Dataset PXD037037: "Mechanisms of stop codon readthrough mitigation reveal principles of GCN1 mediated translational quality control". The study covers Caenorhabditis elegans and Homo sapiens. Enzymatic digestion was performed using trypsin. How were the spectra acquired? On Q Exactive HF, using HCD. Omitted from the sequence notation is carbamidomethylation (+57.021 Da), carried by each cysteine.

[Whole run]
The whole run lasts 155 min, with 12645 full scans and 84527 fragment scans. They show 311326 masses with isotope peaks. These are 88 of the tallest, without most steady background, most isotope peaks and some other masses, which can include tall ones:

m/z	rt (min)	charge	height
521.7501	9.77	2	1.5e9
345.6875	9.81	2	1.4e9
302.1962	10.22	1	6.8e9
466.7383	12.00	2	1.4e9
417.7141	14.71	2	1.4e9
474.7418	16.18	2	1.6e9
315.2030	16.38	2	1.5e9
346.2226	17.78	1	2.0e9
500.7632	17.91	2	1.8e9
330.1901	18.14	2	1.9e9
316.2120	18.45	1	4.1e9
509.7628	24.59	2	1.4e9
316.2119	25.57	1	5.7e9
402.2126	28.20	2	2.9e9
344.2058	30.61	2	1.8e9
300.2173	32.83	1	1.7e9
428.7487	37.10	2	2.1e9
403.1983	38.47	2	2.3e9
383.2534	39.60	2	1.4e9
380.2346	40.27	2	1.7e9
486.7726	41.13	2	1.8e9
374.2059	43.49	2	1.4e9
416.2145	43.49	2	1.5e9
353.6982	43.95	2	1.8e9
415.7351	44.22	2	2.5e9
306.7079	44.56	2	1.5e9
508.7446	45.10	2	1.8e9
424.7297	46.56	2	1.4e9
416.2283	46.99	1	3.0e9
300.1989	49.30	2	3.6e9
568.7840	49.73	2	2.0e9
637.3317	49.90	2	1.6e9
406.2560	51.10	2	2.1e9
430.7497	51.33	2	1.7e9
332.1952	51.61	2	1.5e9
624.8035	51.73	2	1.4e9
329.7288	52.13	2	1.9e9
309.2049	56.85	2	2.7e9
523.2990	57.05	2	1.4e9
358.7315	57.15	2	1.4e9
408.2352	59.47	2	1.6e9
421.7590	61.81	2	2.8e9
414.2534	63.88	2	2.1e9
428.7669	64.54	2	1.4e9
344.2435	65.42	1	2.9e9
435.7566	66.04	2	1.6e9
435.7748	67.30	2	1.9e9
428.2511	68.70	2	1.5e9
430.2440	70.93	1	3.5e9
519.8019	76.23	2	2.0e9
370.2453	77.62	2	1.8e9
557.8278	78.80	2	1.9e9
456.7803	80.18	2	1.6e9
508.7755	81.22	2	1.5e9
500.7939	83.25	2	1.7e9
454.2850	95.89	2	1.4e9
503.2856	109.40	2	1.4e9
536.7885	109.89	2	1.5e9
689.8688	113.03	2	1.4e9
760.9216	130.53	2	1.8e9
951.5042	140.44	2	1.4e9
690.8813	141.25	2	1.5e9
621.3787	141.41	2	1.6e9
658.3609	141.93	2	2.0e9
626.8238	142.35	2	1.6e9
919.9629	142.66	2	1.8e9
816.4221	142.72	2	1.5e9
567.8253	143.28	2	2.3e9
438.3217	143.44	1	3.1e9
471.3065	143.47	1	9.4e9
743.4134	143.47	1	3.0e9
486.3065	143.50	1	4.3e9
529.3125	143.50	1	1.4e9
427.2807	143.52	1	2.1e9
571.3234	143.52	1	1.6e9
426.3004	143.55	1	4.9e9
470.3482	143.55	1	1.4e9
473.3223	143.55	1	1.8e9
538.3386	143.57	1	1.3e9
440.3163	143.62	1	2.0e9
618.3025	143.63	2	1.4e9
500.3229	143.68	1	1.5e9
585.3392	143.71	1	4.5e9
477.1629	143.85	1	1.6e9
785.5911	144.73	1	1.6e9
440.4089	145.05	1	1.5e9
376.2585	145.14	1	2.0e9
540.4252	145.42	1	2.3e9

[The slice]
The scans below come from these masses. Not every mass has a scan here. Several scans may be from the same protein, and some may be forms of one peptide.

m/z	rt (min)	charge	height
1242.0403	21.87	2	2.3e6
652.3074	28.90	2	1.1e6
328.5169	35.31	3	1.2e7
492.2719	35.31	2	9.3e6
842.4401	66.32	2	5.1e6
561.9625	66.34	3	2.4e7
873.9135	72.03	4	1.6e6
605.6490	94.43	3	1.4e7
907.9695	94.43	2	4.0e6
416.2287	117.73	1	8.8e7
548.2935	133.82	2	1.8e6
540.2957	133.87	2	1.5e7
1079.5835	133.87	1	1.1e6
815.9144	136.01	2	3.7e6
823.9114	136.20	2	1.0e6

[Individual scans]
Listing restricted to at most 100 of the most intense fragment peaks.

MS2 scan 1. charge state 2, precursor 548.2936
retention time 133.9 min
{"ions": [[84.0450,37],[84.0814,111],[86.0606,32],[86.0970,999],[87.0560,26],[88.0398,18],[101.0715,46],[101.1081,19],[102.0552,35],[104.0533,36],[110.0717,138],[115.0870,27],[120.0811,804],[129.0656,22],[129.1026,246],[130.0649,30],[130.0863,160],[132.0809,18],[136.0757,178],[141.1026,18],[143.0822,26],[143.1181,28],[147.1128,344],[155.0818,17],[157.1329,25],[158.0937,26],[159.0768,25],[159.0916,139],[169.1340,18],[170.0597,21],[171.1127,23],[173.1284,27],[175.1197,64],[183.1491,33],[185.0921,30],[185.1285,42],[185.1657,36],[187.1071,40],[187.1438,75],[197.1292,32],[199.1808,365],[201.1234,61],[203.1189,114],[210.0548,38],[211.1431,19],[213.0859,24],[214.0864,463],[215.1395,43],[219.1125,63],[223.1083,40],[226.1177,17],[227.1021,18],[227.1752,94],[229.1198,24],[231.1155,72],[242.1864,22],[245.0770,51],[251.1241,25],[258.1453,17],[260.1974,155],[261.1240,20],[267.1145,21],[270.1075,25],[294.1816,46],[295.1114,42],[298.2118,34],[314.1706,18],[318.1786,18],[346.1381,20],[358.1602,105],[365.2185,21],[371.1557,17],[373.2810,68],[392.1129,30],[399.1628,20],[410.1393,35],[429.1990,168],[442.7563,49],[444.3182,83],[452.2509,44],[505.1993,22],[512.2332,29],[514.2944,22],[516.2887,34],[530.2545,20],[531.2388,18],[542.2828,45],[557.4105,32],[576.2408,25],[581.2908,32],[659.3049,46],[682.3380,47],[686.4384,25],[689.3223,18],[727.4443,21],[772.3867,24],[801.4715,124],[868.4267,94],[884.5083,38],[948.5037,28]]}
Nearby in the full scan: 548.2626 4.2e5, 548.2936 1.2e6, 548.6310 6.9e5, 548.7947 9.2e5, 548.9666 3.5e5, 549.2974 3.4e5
Fragment ions: 84.0450: immonium E-18 | 84.0814: immonium K-17 | 86.0970: immonium L/I | 88.0398: immonium D | 101.1081: immonium K | 102.0552: immonium E | 104.0533: immonium M | 120.0811: immonium F | 129.1026: y1-18 | 130.0863: y1-17 | 147.1128: y1 | 242.1864: y2-18 | 260.1974: y2 | 267.1145: a2 | 295.1114: b2 | 298.2118: internal IAL | 314.1706: internal EIA | 346.1381: b3-64 | 358.1602: internal DEI | 373.2810: y3 | 392.1129: internal M(ox)DE | 410.1393: b3 | 429.1990: internal DEIA | 444.3182: y4 | 505.1993: internal M(ox)DEI | 516.2887: parent-64^2+ | 659.3049: b6-64 | 686.4384: y6 | 772.3867: b7-64 | 801.4715: y7 | 884.5083: y8-64 | 948.5037: y8
Shortlist:
1) FM(ox)DEIALLK | 0.99

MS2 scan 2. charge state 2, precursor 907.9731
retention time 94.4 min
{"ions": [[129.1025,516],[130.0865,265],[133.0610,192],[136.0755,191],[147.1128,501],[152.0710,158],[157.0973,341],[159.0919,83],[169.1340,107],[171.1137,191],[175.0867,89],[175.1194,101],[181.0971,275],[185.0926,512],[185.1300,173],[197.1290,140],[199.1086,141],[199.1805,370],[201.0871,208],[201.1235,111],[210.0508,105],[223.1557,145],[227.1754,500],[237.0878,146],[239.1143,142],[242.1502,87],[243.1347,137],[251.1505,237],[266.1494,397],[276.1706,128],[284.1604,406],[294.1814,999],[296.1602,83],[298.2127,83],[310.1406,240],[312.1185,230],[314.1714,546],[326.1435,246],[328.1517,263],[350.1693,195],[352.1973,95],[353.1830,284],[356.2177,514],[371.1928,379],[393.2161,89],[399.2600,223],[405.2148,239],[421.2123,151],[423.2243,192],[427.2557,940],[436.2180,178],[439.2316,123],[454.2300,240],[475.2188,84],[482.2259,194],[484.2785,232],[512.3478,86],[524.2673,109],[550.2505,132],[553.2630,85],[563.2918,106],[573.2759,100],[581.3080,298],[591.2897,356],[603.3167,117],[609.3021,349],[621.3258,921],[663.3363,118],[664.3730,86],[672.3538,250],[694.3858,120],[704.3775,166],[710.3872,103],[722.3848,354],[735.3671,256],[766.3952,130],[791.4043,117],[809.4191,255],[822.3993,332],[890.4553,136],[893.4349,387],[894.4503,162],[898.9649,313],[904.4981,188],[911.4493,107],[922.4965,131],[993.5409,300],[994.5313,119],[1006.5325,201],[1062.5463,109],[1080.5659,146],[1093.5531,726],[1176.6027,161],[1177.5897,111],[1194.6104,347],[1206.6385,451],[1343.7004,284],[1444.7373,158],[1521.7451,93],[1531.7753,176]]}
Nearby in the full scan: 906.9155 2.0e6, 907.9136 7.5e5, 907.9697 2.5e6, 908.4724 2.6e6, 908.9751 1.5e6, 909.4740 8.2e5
Fragment ions: 129.1025: y1-18 | 130.0865: y1-17 | 147.1128: y1 | 157.0973: a2 | 169.1340: internal PV-28 | 171.1137: internal PT-28 | 181.0971: internal PT-18 | 185.0926: b2 | 185.1300: internal LA | 197.1290: internal PV | 199.1086: internal PT | 201.1235: internal LS | 223.1557: internal HL-28 | 239.1143: internal TH | 251.1505: internal HL | 266.1494: b3-18 | 276.1706: y2-18 | 284.1604: b3 | 294.1814: y2 | 310.1406: internal PTE-18 | 326.1435: internal STH | 328.1517: internal PTE | 352.1973: internal THL | 353.1830: b4-18 | 371.1928: b4 | 405.2148: b8^2+ | 423.2243: y3 | 439.2316: internal STHL | 454.2300: b5-18 | 475.2188: internal PTEF | 524.2673: y4 | 581.3080: a6 | 591.2897: b6-18 | 603.3167: y5-18 | 609.3021: b6 | 621.3258: y5 | 672.3538: y12^2+ | 694.3858: a7 | 704.3775: b7-18 | 722.3848: b7 | 735.3671: y6 | 766.3952: y14^2+ | 791.4043: b8-18 | 809.4191: b8 | 822.3993: y7 | 893.4349: y8 | 898.9649: parent-18^2+ | 904.4981: b9-18 | 922.4965: b9 | 993.5409: b10 | 1006.5325: y9 | 1062.5463: b11-18 | 1080.5659: b11 | 1093.5531: y10 | 1176.6027: b12-18 | 1177.5897: b12-17 | 1194.6104: b12 | 1206.6385: y11 | 1343.7004: y12 | 1444.7373: y13 | 1521.7451: b15 | 1531.7753: y14
Shortlist:
1) SPVSTHLSLASNPTEFK | 0.99

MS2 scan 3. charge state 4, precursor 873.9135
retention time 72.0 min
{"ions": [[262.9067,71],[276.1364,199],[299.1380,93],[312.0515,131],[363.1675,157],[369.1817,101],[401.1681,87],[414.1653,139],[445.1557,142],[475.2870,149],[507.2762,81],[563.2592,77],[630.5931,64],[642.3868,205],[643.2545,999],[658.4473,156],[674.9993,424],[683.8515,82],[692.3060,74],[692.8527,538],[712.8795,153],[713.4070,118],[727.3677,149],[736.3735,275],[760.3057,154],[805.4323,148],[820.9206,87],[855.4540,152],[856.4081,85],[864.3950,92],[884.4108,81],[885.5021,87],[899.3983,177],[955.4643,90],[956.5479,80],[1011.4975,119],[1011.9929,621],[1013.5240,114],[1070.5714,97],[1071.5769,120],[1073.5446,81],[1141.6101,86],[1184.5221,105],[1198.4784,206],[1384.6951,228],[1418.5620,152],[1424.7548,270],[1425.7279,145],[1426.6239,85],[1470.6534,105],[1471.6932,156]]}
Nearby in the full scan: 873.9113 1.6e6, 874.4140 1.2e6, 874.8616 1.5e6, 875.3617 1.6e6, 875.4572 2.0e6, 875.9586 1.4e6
Fragment ions: 299.1380: internal P(ox)GQ | 401.1681: internal DIGD | 414.1653: internal P(ox)GQD | 475.2870: y5 | 507.2762: y10^2+ | 674.9993: y21^3+ | 712.8795: y15^2+ | 805.4323: y17^2+ | 899.3983: b9 | 955.4643: y20^2+ | 1011.9929: y21^2+ | 1013.5240: y10 | 1070.5714: y11 | 1071.5769: y11 isotope | 1141.6101: y12 | 1184.5221: b12 | 1424.7548: y15 | 1470.6534: b15
Shortlist:
1) DGEP(ox)GRVGDIGDQGTP(ox)GQDGQP(ox)GLAGPP(ox)GRDGLTGK | 0.35

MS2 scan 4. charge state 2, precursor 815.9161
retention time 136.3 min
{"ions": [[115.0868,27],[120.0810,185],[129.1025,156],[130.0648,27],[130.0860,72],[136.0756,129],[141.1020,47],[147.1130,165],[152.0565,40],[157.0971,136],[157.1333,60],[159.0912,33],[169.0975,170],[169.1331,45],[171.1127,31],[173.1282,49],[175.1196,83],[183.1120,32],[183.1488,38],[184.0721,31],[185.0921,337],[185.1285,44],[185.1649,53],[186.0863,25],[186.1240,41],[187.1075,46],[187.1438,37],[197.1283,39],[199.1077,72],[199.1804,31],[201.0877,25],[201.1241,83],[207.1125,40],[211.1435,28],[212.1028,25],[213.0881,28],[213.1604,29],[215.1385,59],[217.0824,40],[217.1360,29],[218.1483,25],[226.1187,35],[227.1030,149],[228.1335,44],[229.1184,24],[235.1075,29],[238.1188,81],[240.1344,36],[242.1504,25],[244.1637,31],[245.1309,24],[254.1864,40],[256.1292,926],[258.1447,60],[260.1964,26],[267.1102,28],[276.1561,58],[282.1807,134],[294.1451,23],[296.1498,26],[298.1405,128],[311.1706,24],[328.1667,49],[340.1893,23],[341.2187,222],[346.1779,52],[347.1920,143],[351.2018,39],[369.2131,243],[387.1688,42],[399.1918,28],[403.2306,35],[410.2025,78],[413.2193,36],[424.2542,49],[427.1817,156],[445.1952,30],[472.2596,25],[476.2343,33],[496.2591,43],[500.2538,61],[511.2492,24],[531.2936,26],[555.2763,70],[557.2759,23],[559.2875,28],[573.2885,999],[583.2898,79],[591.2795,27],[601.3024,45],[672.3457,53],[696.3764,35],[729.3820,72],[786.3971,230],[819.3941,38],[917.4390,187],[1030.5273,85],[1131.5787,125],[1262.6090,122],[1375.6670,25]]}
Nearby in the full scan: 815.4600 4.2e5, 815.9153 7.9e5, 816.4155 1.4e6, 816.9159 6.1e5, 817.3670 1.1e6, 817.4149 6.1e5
Fragment ions: 129.1025: y1-18 | 130.0860: y1-17 | 141.1020: internal PA-28 | 147.1130: y1 | 157.0971: a2 | 157.1333: internal AI-28 | 169.0975: internal PA | 169.1331: internal VP-28 | 185.0921: b2 | 185.1285: internal AI | 187.1438: internal TL-28 | 197.1283: internal VP | 199.1077: internal PE-28 | 201.0877: internal EA | 215.1385: internal TL | 217.1360: internal IM-28 | 227.1030: internal PE | 228.1335: a3 | 238.1188: b3-18 | 245.1309: internal IM | 256.1292: b3 | 258.1447: y2-18 | 276.1561: y2 | 282.1807: internal PAI | 298.1405: internal PEA | 311.1706: internal GGVP | 328.1667: internal IMT-18 | 341.2187: a4 | 346.1779: internal IMT | 347.1920: y3 | 351.2018: b4-18 | 369.2131: b4 | 413.2193: internal PAIM | 427.1817: internal PEAE | 472.2596: a5 | 476.2343: y4 | 500.2538: b5 | 555.2763: y5-18 | 573.2885: y5 | 583.2898: b6-18 | 601.3024: b6 | 696.3764: b7-18 | 729.3820: y7 | 786.3971: y8 | 917.4390: y9 | 1030.5273: y10 | 1131.5787: y11 | 1262.6090: y12
Shortlist:
1) SPAIMTLMGGVPEAEK | 0.99

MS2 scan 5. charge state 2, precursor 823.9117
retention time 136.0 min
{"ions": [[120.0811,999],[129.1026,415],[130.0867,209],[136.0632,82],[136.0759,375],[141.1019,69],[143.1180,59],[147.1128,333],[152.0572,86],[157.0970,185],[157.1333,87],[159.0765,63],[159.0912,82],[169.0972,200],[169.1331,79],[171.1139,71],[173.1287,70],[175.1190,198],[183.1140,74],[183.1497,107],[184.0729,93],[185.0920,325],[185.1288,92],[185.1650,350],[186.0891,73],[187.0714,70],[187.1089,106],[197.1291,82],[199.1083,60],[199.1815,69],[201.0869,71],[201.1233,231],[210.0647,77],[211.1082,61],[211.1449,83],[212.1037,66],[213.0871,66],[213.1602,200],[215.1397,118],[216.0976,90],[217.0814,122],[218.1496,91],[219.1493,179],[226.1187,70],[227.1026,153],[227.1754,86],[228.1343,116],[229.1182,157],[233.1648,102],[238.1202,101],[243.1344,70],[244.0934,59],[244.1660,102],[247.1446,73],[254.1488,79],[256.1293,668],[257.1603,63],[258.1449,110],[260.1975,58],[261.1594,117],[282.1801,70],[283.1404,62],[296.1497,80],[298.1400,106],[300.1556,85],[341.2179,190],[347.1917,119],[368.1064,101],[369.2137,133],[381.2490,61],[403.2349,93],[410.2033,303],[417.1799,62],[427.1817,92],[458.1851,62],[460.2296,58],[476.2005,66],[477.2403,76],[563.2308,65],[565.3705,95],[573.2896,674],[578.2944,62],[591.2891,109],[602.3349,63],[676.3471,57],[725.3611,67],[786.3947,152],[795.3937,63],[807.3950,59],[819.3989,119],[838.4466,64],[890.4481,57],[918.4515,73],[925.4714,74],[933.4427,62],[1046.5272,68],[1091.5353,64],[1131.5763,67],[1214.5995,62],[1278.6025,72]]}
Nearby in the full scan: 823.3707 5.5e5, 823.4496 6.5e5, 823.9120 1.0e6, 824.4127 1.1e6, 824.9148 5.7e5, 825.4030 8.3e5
Compared with scan 4, the neutral mass is about 15.99 Da heavier. Shared peaks include that scan's b2, b3, b4, y1, y3, y5 and y8. Moved by the same mass: scan 4's y9 to 933.4427, y10 to 1046.5272, y12 to 1278.6025.
Fragment ions: 129.1026: y1-18 | 130.0867: y1-17 | 147.1128: y1 | 157.0970: a2 | 185.0920: b2 | 228.1343: a3 | 238.1202: b3-18 | 254.1488: internal GVP | 256.1293: b3 | 258.1449: y2-18 | 282.1801: internal PAI | 298.1400: internal PEA | 341.2179: a4 | 347.1917: y3 | 369.2137: b4 | 427.1817: internal PEAE | 573.2896: y5 | 786.3947: y8 | 890.4481: a9 | 918.4515: b9 | 933.4427: y9 | 1046.5272: y10 | 1278.6025: y12
Shortlist:
1) SPAIMTLM(ox)GGVPEAEK | 0.90
2) SPAIM(ox)TLMGGVPEAEK | 0.05

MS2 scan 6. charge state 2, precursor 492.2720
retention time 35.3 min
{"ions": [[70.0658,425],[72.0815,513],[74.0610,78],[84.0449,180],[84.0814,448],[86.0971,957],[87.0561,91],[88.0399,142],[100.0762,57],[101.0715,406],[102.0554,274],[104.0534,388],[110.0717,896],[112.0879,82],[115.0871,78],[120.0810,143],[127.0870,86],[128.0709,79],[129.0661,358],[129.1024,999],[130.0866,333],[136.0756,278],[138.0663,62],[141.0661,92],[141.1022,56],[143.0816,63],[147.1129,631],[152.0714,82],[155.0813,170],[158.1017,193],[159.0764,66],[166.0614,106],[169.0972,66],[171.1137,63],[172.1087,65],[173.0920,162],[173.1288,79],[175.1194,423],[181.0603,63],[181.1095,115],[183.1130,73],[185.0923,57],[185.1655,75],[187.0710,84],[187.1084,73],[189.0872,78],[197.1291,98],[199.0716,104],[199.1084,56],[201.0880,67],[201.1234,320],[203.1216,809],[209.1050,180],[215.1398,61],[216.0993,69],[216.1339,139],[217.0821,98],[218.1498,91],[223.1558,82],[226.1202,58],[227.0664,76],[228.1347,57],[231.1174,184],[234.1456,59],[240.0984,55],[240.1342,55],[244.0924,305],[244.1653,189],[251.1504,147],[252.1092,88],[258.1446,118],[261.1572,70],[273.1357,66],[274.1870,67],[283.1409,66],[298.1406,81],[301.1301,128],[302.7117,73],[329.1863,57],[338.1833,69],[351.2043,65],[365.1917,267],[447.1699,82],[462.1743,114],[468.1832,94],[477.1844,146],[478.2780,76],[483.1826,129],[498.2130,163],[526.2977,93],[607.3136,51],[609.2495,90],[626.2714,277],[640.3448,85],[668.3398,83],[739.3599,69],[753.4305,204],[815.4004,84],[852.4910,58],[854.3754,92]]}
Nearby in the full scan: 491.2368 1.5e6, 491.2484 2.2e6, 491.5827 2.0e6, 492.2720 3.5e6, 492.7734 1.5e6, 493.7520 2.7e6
Fragment ions: 72.0815: immonium V | 84.0449: immonium E-18 | 84.0814: immonium K-17 | 86.0971: immonium L/I | 87.0561: immonium N | 102.0554: immonium E | 104.0534: immonium M | 110.0717: immonium H | 129.1024: y1-18 | 130.0866: y1-17 | 147.1129: y1 | 203.1216: a2 | 231.1174: b2 | 258.1446: y2-18 | 365.1917: internal INH | 478.2780: internal INHI | 526.2977: y4 | 640.3448: y5 | 753.4305: y6 | 852.4910: y7
Shortlist:
1) MVINHIEK | 0.98

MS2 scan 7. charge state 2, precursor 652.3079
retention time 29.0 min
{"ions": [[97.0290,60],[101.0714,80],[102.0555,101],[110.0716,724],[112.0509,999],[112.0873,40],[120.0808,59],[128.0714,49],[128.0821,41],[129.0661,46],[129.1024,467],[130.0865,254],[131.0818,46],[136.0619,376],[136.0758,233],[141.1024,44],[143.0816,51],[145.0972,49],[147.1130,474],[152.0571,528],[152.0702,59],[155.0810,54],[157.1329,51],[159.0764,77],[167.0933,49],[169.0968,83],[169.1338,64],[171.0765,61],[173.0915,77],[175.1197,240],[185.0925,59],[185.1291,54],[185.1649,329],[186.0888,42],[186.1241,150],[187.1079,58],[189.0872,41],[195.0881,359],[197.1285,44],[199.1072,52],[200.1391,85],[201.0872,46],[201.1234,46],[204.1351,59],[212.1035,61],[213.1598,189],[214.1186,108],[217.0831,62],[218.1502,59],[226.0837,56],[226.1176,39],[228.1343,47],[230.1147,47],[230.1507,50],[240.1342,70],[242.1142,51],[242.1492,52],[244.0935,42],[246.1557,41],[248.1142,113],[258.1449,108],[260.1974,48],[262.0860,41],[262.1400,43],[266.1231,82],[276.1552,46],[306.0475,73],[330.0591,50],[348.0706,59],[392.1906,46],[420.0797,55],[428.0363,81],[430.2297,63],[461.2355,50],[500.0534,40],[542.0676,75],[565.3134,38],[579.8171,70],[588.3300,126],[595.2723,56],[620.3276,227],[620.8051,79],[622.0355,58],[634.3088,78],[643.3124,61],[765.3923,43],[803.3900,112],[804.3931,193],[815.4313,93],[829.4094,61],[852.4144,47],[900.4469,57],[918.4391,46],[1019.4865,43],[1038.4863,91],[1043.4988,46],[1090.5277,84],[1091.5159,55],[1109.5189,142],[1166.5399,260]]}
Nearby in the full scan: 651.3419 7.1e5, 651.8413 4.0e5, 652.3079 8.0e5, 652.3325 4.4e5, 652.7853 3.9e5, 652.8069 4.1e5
Fragment ions: 101.0714: immonium Q | 102.0555: immonium E | 110.0716: immonium H | 112.0873: immonium R-17 | 136.0758: immonium Y | 167.0933: a2 | 175.1197: y1 | 186.0888: internal GAG | 195.0881: b2 | 248.1142: b3-18 | 266.1231: b3 | 565.3134: y4 | 643.3124: parent-18^2+ | 765.3923: y6 | 852.4144: y7 | 1038.4863: y9 | 1091.5159: y10-18 | 1109.5189: y10 | 1166.5399: y11
Shortlist:
1) HGAGESAEQYVR | 0.99

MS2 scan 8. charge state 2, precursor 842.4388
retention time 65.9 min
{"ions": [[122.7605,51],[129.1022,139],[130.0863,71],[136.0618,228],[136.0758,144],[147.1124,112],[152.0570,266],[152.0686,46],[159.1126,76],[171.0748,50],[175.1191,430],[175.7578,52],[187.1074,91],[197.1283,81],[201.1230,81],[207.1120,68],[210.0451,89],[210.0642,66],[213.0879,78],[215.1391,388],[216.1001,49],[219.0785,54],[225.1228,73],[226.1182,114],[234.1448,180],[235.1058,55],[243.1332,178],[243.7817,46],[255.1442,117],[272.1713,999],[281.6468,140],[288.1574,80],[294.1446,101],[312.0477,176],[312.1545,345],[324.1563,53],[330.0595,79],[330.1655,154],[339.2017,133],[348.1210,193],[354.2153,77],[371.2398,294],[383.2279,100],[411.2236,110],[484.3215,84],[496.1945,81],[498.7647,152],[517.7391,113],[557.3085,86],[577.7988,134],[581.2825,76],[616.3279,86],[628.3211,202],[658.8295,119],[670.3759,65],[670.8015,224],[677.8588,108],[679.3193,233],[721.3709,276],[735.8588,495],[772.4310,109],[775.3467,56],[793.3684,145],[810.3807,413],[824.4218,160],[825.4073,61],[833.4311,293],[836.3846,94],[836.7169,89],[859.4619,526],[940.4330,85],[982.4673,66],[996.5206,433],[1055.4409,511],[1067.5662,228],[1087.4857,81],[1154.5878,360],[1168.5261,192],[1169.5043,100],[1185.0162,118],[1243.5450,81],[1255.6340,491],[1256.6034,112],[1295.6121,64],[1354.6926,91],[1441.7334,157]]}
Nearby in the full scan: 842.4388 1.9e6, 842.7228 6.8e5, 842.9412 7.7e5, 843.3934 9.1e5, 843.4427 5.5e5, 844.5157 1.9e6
Fragment ions: 159.1126: internal SV-28 | 175.1191: y1 | 187.1074: internal SV | 197.1283: internal PV | 201.1230: internal IS | 215.1391: a2 | 225.1228: b2-18 | 243.1332: b2 | 288.1574: internal SVT | 312.1545: b3-18 | 330.1655: b3 | 354.2153: y3-17 | 371.2398: y3 | 411.2236: b4-18 | 484.3215: y4 | 498.7647: y9^2+ | 577.7988: y11^2+ | 628.3211: y12^2+ | 677.8588: y13^2+ | 721.3709: y14^2+ | 772.4310: y7 | 825.4073: b8 | 833.4311: parent-18^2+ | 859.4619: y8 | 996.5206: y9 | 1067.5662: y10 | 1154.5878: y11 | 1255.6340: y12 | 1295.6121: b13-18 | 1354.6926: y13 | 1441.7334: y14
Shortlist:
1) EISVTSAHSNSSLPVR | 0.98

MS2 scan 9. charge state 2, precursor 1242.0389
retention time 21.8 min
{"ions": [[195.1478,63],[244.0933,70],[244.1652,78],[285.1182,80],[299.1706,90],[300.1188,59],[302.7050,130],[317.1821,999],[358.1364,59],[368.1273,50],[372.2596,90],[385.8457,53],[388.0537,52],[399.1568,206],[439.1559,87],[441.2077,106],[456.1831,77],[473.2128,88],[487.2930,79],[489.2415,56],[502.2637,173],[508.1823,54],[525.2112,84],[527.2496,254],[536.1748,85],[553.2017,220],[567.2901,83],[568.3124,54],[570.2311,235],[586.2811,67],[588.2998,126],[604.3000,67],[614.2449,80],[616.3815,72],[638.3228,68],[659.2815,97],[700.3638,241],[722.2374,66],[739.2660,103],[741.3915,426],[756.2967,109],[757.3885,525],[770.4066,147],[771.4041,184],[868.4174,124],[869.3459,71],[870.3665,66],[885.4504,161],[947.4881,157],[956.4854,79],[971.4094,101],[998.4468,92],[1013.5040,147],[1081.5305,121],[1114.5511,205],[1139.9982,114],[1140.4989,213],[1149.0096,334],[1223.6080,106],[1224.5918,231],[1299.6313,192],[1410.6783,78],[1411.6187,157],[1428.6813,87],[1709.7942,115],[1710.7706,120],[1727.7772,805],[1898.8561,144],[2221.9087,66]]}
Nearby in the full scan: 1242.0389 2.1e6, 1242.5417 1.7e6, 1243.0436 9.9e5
Fragment ions: 285.1182: internal P(ox)GN | 299.1706: y3-18 | 300.1188: b3 | 317.1821: y3 | 456.1831: internal P(ox)GNNG | 502.2637: y5 | 570.2311: internal P(ox)GNNGN | 586.2811: y6-17 | 614.2449: internal P(ox)GEEGQ | 700.3638: y7 | 739.2660: b8-17 | 756.2967: b8 | 757.3885: y8 | 868.4174: y9-17 | 869.3459: b9 | 885.4504: y9 | 956.4854: y10 | 998.4468: y21-17^2+ | 1013.5040: y11 | 1114.5511: y12 | 1139.9982: y24-18^2+ | 1140.4989: y24-17^2+ | 1149.0096: y24^2+ | 1224.5918: y13-18 | 1299.6313: y14 | 1410.6783: y15-18 | 1428.6813: y15 | 1709.7942: y18-18 | 1710.7706: y18-17 | 1727.7772: y18 | 1898.8561: y20
Shortlist:
1) GEP(ox)GNNGNP(ox)GEEGQTGAQGPTGQP(ox)GK | 0.75

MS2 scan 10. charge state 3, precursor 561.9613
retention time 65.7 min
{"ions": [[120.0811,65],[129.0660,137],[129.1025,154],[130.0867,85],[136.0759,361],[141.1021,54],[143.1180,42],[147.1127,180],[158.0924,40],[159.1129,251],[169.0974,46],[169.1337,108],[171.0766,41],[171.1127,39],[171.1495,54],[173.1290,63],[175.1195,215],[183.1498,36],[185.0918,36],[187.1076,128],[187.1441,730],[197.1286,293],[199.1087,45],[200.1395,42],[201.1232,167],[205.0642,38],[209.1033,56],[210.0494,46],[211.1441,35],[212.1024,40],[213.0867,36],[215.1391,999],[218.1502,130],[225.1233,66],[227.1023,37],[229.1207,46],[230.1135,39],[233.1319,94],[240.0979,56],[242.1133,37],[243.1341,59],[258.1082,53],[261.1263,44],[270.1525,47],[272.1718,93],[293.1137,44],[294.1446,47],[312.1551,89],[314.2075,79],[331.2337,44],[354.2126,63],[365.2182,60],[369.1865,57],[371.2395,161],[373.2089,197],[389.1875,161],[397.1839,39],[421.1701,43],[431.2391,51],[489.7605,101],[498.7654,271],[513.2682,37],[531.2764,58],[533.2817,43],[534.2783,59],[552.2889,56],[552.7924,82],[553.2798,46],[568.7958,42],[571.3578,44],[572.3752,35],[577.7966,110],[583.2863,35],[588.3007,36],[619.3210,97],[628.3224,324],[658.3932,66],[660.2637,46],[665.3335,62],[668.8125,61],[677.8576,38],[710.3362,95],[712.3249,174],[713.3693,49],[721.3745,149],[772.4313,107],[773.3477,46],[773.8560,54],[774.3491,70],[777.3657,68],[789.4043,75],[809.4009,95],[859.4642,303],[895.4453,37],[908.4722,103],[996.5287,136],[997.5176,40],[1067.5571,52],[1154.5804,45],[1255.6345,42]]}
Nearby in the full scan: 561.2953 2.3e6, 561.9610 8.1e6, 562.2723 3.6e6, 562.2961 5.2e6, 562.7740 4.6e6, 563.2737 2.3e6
The same neutral mass as scan 8, at another charge and at about the same time. Shared peaks include that scan's y9^2+, y10, y11, y11^2+, y12, y12^2+, y13^2+ and y14^2+.
Fragment ions: 158.0924: y1-17 | 175.1195: y1 | 215.1391: a2 | 225.1233: b2-18 | 243.1341: b2 | 312.1551: b3-18 | 354.2126: y3-17 | 371.2395: y3 | 397.1839: internal TSAH | 489.7605: y9-18^2+ | 498.7654: y9^2+ | 534.2783: y10^2+ | 568.7958: y11-18^2+ | 571.3578: y5 | 577.7966: y11^2+ | 619.3210: y12-18^2+ | 628.3224: y12^2+ | 658.3932: y6 | 677.8576: y13^2+ | 721.3745: y14^2+ | 772.4313: y7 | 859.4642: y8 | 996.5287: y9 | 1067.5571: y10 | 1154.5804: y11 | 1255.6345: y12
Shortlist:
1) EISVTSAHSNSSLPVR | 0.99

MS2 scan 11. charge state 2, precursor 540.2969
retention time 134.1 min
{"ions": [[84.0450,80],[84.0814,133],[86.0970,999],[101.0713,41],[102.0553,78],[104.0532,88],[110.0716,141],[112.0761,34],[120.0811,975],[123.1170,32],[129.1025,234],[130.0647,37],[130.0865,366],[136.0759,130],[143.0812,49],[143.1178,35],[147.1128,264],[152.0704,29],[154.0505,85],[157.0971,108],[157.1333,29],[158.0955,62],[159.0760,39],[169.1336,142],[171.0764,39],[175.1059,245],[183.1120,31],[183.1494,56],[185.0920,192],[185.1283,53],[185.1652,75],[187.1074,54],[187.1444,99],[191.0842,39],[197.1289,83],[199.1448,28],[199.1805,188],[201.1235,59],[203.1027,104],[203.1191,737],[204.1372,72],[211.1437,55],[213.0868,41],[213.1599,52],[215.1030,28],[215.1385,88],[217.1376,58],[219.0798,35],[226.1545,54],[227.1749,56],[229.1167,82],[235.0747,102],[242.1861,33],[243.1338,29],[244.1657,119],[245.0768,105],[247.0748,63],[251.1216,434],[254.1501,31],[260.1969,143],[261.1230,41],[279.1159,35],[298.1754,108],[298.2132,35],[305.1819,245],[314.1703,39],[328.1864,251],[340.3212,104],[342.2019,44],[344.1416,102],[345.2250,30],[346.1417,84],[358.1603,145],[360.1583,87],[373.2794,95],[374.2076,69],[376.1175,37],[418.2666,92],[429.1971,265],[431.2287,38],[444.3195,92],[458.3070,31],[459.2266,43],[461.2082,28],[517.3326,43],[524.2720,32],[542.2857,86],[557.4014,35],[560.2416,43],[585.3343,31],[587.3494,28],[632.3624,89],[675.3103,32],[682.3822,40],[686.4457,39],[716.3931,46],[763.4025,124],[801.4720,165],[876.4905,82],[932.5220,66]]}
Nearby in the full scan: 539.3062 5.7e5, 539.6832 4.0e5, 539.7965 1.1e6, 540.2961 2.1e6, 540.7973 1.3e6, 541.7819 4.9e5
Relative to scan 1, this peptide measures about 15.99 Da lighter. The peaks in common include that scan's y1, y2, y3, y4, y6 and y7. Moved by the same mass: scan 1's b2 to 279.1159.
Fragment ions: 84.0450: immonium E-18 | 84.0814: immonium K-17 | 86.0970: immonium L/I | 102.0553: immonium E | 104.0532: immonium M | 120.0811: immonium F | 129.1025: y1-18 | 130.0865: y1-17 | 147.1128: y1 | 242.1861: y2-18 | 251.1216: a2 | 260.1969: y2 | 279.1159: b2 | 298.2132: internal IAL | 314.1703: internal EIA | 358.1603: internal DEI | 373.2794: y3 | 376.1175: internal MDE | 429.1971: internal DEIA | 444.3195: y4 | 557.4014: y5 | 686.4457: y6 | 801.4720: y7
Shortlist:
1) FMDEIALLK | 0.99

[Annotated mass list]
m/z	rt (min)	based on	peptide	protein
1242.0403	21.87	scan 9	GEP(ox)GNNGNP(ox)GEEGQTGAQGPTGQP(ox)GK (uncertain)	dpy-5, if the peptide is right
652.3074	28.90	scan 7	HGAGESAEQYVR	dpy-5
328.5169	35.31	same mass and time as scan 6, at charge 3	MVINHIEK	cct-8 (or a close relative)
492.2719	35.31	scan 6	MVINHIEK	cct-8 (or a close relative)
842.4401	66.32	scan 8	EISVTSAHSNSSLPVR	ZK512.8
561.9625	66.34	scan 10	EISVTSAHSNSSLPVR	ZK512.8
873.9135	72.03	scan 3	DGEP(ox)GRVGDIGDQGTP(ox)GQDGQP(ox)GLAGPP(ox)GRDGLTGK (only a guess)	dpy-5, if the peptide is right
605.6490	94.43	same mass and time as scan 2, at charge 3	SPVSTHLSLASNPTEFK	ZK512.8
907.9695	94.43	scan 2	SPVSTHLSLASNPTEFK	ZK512.8
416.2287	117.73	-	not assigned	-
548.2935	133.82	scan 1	FM(ox)DEIALLK	ZK512.8
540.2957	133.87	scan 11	FMDEIALLK	ZK512.8
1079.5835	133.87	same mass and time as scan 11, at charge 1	FMDEIALLK	ZK512.8
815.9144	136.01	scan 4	SPAIMTLMGGVPEAEK	ZK512.8
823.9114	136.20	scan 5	SPAIMTLM(ox)GGVPEAEK (site uncertain)	ZK512.8

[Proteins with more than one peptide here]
- Scans 1, 2, 4, 5, 8, 10 and 11: 4 peptides of Uncharacterized protein ZK512.8 (ZK512.8, P34646). These scans cover residues 43-68 and 93-124 of its 171 residues.